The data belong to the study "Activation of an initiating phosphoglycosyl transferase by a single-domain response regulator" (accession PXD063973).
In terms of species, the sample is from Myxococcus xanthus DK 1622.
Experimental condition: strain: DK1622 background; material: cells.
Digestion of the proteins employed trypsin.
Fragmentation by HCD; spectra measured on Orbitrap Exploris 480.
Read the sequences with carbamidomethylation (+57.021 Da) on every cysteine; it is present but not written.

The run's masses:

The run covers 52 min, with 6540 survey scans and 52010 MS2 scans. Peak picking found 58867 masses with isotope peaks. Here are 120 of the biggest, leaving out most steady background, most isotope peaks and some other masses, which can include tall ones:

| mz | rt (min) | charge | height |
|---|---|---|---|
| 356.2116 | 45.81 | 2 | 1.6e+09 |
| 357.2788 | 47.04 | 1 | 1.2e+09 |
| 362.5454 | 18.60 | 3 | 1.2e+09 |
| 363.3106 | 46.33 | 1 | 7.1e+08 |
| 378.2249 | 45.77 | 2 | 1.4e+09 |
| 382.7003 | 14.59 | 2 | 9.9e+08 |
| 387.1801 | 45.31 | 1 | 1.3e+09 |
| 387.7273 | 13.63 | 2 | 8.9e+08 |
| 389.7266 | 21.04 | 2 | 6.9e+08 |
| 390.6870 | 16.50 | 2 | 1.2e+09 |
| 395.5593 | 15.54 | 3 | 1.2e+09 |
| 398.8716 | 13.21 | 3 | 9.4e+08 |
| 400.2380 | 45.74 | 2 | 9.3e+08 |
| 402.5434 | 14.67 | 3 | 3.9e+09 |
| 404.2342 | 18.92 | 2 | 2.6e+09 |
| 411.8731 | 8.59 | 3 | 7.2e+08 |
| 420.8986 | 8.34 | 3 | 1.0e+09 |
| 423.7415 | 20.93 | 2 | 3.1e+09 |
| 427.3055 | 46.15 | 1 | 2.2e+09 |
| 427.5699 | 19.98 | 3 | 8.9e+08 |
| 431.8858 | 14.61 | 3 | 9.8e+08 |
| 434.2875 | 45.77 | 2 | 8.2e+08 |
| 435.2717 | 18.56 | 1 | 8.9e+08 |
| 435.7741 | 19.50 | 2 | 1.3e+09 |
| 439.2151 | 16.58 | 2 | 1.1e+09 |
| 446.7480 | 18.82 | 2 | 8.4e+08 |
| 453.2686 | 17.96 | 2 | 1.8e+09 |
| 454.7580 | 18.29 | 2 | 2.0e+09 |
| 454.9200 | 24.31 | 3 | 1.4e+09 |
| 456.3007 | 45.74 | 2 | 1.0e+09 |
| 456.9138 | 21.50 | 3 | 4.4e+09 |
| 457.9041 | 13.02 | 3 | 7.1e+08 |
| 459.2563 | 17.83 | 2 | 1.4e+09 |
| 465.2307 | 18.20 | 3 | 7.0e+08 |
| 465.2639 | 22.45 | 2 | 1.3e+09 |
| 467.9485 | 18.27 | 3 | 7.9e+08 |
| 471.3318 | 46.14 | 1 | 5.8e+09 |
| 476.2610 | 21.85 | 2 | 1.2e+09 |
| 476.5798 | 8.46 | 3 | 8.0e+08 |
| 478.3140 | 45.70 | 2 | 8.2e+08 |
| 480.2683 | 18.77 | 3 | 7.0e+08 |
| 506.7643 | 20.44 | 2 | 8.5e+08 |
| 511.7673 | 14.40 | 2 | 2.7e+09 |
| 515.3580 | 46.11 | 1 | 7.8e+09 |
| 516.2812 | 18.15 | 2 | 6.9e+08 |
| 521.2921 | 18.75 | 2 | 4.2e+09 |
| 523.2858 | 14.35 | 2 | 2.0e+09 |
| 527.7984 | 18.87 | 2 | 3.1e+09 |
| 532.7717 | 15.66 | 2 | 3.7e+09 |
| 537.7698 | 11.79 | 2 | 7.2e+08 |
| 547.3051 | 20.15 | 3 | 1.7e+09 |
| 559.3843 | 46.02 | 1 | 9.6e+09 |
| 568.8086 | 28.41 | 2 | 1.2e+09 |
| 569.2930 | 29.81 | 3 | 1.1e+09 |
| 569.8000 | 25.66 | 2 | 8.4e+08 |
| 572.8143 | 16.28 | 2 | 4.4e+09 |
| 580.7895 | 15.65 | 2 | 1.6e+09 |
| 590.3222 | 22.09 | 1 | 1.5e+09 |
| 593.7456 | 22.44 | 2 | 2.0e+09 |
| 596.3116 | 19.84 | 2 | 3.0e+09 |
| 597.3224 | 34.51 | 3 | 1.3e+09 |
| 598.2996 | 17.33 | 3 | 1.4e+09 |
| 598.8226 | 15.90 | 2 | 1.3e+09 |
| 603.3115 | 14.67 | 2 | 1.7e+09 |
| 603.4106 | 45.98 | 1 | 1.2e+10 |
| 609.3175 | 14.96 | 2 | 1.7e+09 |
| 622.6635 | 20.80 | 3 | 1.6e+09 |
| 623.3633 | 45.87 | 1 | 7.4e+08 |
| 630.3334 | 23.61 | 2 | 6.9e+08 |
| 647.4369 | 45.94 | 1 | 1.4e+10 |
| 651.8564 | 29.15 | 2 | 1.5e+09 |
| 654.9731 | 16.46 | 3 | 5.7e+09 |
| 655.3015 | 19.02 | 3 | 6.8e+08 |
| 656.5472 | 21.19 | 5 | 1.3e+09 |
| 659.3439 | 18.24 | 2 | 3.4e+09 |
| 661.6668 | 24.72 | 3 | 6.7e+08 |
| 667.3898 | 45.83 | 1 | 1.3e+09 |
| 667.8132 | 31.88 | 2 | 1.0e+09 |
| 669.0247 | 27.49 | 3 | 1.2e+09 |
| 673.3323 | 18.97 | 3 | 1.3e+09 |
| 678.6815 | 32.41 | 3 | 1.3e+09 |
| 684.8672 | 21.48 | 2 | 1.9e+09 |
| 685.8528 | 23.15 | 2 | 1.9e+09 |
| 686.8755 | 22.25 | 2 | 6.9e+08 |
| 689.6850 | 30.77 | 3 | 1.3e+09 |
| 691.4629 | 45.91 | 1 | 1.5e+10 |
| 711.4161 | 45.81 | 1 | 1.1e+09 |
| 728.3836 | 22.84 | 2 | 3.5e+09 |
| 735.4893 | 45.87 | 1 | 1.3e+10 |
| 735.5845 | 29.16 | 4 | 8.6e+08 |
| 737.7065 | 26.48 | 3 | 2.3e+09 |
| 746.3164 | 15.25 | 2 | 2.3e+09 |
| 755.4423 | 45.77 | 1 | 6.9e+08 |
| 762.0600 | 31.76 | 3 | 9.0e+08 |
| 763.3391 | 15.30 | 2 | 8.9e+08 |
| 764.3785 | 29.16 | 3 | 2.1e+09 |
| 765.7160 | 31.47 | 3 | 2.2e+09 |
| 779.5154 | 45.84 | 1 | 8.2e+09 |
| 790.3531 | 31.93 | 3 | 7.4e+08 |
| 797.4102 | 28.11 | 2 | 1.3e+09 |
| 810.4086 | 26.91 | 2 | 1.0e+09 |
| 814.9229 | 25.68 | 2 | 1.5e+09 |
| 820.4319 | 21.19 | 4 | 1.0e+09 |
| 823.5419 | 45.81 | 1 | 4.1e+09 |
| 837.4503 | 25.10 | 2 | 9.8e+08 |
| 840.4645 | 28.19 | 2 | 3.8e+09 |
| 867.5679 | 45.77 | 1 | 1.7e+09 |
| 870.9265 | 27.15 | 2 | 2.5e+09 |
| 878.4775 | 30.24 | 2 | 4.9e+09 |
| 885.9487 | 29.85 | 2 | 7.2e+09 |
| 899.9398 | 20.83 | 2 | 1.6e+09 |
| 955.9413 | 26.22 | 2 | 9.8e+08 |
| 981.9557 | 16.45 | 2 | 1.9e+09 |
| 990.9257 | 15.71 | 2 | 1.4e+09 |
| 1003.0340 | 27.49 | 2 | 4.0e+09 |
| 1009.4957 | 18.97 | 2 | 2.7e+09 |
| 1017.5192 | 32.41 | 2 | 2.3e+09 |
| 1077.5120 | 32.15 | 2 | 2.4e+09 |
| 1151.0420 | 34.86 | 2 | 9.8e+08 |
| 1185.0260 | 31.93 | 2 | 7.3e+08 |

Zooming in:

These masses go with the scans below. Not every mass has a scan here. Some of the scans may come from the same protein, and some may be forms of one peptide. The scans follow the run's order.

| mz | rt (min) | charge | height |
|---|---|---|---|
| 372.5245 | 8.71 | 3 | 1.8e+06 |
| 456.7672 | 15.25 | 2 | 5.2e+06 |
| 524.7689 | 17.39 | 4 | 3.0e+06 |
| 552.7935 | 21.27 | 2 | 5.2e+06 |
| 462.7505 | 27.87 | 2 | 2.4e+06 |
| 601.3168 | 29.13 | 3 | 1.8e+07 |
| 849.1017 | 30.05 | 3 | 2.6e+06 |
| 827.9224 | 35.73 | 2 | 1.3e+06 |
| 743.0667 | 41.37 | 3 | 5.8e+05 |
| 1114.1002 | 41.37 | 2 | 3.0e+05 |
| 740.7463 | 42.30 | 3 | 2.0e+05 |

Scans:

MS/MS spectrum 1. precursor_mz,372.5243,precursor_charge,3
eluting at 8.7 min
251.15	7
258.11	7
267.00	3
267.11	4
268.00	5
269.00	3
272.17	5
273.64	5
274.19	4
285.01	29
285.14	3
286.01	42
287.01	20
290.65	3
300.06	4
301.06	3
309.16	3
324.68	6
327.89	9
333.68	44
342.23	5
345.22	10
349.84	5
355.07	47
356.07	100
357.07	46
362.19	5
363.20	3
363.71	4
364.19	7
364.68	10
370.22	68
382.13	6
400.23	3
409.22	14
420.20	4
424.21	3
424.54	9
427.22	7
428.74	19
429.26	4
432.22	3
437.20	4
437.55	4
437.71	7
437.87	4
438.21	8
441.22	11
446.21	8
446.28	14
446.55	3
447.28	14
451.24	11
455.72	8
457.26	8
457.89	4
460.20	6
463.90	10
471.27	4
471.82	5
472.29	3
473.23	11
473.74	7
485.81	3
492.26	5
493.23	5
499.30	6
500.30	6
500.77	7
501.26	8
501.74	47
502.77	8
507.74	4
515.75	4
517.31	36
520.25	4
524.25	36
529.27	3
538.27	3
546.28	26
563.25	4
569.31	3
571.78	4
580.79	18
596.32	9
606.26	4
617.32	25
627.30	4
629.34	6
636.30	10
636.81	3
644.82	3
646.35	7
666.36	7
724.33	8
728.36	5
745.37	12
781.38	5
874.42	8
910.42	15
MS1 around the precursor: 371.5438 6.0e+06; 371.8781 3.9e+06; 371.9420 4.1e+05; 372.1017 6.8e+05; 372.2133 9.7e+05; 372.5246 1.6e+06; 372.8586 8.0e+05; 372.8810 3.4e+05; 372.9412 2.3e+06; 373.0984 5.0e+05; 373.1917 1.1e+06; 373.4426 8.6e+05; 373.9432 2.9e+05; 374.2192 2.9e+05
Leading candidate: LGAEQAHYAR (99%)
Peak annotations:
m/z 501.74: y9++
m/z 546.28: y4
m/z 617.32: y5
m/z 409.22: y3
m/z 745.37: y6
m/z 473.23: y8++
m/z 364.68: y6-NH3++
m/z 874.42: y7
m/z 438.21: y7++ isotope
m/z 437.71: y7++
m/z 273.64: y4++
m/z 493.23: y9-NH3++
m/z 728.36: y6-NH3
m/z 309.16: y5++

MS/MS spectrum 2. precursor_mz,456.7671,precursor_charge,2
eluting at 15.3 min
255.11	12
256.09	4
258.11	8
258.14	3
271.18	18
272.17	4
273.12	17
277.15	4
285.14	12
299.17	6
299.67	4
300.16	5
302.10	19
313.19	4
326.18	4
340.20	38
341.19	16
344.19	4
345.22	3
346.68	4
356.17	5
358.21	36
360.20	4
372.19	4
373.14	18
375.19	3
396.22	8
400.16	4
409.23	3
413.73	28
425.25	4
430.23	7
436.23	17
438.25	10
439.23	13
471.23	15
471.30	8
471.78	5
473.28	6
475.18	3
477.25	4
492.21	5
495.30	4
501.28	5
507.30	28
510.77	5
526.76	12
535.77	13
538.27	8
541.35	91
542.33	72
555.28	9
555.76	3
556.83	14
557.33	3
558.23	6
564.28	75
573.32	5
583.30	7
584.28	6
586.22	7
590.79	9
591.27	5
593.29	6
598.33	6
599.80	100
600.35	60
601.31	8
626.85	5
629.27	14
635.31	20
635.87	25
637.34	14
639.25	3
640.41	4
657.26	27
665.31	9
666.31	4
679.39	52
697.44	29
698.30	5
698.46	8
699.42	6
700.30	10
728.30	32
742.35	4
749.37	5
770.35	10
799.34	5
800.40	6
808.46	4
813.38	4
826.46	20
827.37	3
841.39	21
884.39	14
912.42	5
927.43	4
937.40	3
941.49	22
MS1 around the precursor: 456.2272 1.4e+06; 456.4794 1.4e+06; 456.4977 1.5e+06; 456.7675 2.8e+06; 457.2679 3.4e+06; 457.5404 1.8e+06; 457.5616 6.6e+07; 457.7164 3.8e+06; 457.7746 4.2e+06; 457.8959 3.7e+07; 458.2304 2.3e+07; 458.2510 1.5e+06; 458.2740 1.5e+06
Leading candidate: NTGVPVVAR (90%)
Peak annotations:
m/z 541.35: y5
m/z 697.44: y7
m/z 271.18: y5++
m/z 273.12: b3
m/z 255.11: b3-H2O
m/z 344.19: a4
m/z 640.41: y6
m/z 372.19: b4
m/z 256.09: b3-NH3
m/z 345.22: y3
Likely interfering peptide: TAAGEDFHAINPK (3+, m/z 457.56): y3 358.21, y6 679.39, y7 826.46, y8 941.49

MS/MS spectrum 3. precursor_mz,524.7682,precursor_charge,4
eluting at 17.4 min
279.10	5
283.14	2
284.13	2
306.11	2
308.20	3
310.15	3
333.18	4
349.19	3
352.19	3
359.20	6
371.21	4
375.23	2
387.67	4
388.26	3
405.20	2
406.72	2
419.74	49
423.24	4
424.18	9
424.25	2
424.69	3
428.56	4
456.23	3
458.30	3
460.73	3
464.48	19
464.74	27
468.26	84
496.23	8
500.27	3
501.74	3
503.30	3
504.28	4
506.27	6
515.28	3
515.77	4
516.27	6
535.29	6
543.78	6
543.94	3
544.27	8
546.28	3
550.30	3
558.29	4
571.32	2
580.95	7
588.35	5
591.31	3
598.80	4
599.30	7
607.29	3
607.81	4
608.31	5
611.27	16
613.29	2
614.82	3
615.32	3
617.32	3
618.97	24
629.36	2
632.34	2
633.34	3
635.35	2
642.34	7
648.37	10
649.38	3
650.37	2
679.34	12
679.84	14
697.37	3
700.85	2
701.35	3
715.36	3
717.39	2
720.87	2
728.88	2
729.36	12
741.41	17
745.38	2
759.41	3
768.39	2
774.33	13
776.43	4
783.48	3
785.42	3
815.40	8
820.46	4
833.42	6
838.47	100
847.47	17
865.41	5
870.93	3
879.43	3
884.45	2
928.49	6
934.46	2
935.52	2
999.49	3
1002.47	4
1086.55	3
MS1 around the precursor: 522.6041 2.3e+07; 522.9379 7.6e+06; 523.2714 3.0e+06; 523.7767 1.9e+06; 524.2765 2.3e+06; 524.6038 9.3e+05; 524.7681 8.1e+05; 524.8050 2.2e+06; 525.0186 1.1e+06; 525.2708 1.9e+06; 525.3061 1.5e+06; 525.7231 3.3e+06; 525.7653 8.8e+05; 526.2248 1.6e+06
Against scan 1, the neutral mass is about 980.49 Da heavier. Shared peaks include that scan's y4, y5, y6 and y9++.
Leading candidate: AGLPQGEAEKLGAEQAHYAR (90%)
Peak annotations:
m/z 464.74: y17++++ isotope
m/z 618.97: y17+++
m/z 464.48: y17++++
m/z 815.40: y15++
m/z 506.27: b6-H2O
m/z 1002.47: y9
m/z 558.29: y10++
m/z 879.43: y16++
m/z 617.32: y5
m/z 543.94: y15+++
m/z 501.74: y9++
m/z 870.93: y16-NH3++
m/z 546.28: y4
m/z 745.38: y6
Likely interfering peptide: LPPPGEPLTK (2+, m/z 524.81): b3 308.20, y4 458.30, b6 591.31, y7 741.41, y8 838.47, y9 935.52

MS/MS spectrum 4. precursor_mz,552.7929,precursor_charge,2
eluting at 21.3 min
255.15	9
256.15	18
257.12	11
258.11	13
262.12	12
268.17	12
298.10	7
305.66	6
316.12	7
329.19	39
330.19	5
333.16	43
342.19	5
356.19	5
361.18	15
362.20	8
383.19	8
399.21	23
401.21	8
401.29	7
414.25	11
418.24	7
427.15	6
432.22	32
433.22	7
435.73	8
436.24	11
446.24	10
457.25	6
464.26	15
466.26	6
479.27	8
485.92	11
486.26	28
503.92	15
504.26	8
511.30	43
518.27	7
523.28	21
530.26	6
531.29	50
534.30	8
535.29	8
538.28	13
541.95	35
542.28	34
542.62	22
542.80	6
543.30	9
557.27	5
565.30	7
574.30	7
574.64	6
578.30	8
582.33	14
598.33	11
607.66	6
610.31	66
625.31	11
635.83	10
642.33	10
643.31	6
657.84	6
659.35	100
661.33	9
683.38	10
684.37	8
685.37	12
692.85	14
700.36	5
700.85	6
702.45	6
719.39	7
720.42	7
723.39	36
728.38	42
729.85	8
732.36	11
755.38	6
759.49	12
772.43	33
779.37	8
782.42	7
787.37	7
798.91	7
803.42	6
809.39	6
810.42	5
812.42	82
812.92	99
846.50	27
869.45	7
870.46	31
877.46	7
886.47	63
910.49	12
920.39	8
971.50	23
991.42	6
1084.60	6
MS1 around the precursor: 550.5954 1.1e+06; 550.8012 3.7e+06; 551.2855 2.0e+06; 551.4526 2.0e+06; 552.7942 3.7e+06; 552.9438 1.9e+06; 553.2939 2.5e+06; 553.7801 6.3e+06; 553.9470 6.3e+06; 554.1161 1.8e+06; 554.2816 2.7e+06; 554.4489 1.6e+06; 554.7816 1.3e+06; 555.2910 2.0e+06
Leading candidate: AFNIQVAGER (99%)
Peak annotations:
m/z 659.35: y6
m/z 886.47: y8
m/z 531.29: y5
m/z 333.16: b3
m/z 772.43: y7
m/z 432.22: y4
m/z 361.18: y3
m/z 258.11: internal AGE
m/z 446.24: b4
m/z 642.33: y6-NH3
m/z 869.45: y8-NH3
m/z 418.24: a4
m/z 574.30: b5
m/z 356.19: internal NIQ
m/z 557.27: b5-NH3

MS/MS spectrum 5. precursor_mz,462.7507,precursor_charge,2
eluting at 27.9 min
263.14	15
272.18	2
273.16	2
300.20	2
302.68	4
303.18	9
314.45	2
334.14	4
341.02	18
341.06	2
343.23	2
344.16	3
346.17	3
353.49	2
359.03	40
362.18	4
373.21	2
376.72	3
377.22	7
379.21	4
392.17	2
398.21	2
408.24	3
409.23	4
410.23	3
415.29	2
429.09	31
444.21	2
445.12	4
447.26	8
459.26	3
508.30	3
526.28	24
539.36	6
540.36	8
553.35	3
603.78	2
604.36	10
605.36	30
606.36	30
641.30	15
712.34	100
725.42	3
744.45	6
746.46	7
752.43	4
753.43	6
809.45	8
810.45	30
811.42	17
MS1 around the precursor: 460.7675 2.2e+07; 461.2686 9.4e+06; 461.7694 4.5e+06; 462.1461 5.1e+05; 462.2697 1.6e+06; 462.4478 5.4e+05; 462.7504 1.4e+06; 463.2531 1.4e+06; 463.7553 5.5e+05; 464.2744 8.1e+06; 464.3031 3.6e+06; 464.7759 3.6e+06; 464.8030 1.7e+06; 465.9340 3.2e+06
Leading candidate: LVADFFGR (99%)
Peak annotations:
m/z 712.34: y6
m/z 526.28: y4
m/z 811.42: y7
m/z 641.30: y5
m/z 334.14: internal ADF
m/z 379.21: y3
m/z 362.18: y3-NH3

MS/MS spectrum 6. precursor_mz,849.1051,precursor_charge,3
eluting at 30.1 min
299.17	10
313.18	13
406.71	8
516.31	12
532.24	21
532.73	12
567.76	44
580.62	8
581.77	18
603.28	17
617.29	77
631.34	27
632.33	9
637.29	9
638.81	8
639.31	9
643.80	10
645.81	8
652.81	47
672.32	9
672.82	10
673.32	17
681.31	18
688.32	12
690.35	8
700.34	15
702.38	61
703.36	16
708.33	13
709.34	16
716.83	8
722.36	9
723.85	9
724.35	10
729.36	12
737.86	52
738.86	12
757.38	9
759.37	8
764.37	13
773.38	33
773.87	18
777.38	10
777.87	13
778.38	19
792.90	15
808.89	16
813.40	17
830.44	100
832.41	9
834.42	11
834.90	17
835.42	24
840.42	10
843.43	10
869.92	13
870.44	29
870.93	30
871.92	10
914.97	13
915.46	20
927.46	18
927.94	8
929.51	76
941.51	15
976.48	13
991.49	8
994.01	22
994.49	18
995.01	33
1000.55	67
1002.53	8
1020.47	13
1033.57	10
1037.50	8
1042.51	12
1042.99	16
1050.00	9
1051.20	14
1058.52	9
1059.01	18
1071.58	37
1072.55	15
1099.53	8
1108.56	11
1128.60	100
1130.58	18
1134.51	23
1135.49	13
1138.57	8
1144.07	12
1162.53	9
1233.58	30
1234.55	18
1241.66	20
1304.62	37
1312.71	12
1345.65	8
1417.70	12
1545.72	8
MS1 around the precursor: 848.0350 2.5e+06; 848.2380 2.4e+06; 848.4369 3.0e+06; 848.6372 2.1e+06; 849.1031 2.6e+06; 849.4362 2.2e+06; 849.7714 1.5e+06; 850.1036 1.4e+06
Leading candidate: APSTDVHPEEAVALGAAVQADELVR (99%)
Peak annotations:
m/z 1128.60: y11
m/z 830.44: y7
m/z 617.29: b12++
m/z 929.51: y8
m/z 1000.55: y9
m/z 702.38: y6
m/z 737.86: b15++
m/z 652.81: b13++
m/z 567.76: b11++
m/z 1304.62: b13
m/z 1071.58: y10
m/z 773.38: b16++
m/z 1233.58: b12
m/z 631.34: y5
m/z 1134.51: b11
m/z 532.24: b10++
m/z 813.40: y7-NH3
m/z 808.89: b17++
m/z 700.34: b14-H2O++
m/z 764.37: b16-H2O++
m/z 708.33: b7
m/z 516.31: y4
m/z 1417.70: b14
m/z 1312.71: y13
m/z 843.43: p-NH3+++
m/z 643.80: b13-H2O++
m/z 299.17: internal AVQ
m/z 406.71: y7-H2O++

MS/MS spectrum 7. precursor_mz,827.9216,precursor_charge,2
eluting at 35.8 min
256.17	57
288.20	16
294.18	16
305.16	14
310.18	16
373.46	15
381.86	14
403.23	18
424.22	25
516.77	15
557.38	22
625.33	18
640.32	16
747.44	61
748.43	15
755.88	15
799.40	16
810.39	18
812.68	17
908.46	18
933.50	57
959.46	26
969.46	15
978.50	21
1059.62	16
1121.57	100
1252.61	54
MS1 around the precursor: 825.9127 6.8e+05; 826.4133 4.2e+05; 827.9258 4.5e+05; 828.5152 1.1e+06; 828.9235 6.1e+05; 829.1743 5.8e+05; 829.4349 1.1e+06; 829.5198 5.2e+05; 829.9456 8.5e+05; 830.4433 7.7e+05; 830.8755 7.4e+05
Leading candidate: GVVFMGMGEPLLNYK (99%)
Peak annotations:
m/z 1121.57: y10
m/z 747.44: y6
m/z 933.50: y8
m/z 256.17: b3
m/z 1252.61: y11
m/z 424.22: y3
m/z 403.23: b4
m/z 799.40: y14++
m/z 310.18: y2

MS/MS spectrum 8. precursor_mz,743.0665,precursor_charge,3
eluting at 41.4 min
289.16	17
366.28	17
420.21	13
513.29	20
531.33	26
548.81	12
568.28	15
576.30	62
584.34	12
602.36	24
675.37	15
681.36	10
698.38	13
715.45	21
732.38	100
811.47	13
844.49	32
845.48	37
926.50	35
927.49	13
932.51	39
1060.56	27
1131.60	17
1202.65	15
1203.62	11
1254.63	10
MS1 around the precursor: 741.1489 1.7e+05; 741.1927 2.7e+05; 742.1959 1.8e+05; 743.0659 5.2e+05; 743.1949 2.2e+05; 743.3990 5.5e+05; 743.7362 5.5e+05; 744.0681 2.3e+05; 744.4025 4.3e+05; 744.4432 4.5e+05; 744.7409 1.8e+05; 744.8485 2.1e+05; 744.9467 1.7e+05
Leading candidate: QSGQALLLDVAAQSLGVGVMGGR (99%)
Peak annotations:
m/z 732.38: y8
m/z 576.30: y6
m/z 932.51: y10
m/z 845.48: y9
m/z 926.50: b9
m/z 1060.56: y11
m/z 1131.60: y12
m/z 289.16: y3
m/z 675.37: y7
m/z 568.28: b6-NH3
m/z 1202.65: y13
m/z 811.47: b8
m/z 698.38: b7
m/z 420.21: y4
m/z 681.36: b7-NH3

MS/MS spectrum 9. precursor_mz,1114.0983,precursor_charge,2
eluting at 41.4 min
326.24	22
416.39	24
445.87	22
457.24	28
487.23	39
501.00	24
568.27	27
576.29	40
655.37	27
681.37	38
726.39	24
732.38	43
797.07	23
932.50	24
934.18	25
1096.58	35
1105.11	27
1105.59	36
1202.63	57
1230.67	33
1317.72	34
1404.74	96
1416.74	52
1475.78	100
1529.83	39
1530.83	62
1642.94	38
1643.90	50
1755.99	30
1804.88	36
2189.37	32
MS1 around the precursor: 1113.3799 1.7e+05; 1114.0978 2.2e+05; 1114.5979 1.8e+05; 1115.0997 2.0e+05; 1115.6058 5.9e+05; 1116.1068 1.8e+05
The same neutral mass as scan 8, at another charge and at about the same time. Recurring here: that scan's y6, y8, y10 and y13.
Leading candidate: QSGQALLLDVAAQSLGVGVMGGR (90%)
Peak annotations:
m/z 1530.83: y16 isotope
m/z 1202.63: y13
m/z 1416.74: y15
m/z 732.38: y8
m/z 576.29: y6
m/z 1529.83: y16
m/z 681.37: b7-NH3
m/z 1105.59: p-NH3++
m/z 1096.58: b11
m/z 1755.99: y18
m/z 568.27: b6-NH3
m/z 1105.11: p-H2O++
m/z 932.50: y10

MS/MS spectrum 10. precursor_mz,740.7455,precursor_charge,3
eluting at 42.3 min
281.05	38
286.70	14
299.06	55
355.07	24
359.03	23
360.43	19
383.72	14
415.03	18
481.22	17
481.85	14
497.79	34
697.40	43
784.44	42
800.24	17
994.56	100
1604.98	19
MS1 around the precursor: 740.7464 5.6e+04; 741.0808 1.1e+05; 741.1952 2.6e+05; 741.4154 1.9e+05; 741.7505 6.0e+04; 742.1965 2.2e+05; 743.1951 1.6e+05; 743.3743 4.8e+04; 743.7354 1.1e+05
Leading candidate: SLSLQELEAALAPLSPSPAAVR (60%)
Peak annotations:
m/z 994.56: y10
m/z 697.40: y7
m/z 784.44: y8
m/z 497.79: y10++
m/z 383.72: y8-H2O++

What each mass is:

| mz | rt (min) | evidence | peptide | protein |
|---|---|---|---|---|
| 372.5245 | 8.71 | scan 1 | LGAEQAHYAR | DnaK family protein (Q1CWT5) |
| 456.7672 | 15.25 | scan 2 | NTGVPVVAR | DnaK family protein (Q1CWT5) |
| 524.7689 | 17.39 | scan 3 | AGLPQGEAEKLGAEQAHYAR | DnaK family protein (Q1CWT5) |
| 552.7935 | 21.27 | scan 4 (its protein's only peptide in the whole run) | AFNIQVAGER | Amphi-Trp domain-containing protein (Q1D8S0) (rests on one peptide) |
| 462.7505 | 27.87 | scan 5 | LVADFFGR | DnaK family protein (Q1CWT5) |
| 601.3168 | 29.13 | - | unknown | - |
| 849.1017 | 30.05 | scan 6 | APSTDVHPEEAVALGAAVQADELVR | DnaK family protein (Q1CWT5) |
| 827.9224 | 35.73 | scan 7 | GVVFMGMGEPLLNYK | MXAN_6459 |
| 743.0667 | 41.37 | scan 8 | QSGQALLLDVAAQSLGVGVMGGR | DnaK family protein (Q1CWT5) |
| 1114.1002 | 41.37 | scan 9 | QSGQALLLDVAAQSLGVGVMGGR | DnaK family protein (Q1CWT5) |
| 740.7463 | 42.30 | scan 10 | SLSLQELEAALAPLSPSPAAVR (uncertain) | MXAN_6459, if the peptide is right |

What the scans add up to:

- Scans 1, 2, 3, 5, 6, 8 and 9: 6 peptides of DnaK family protein (MXAN_7025, Q1CWT5). These scans cover residues 351-406, 414-422 and 504-523 of its 608 residues.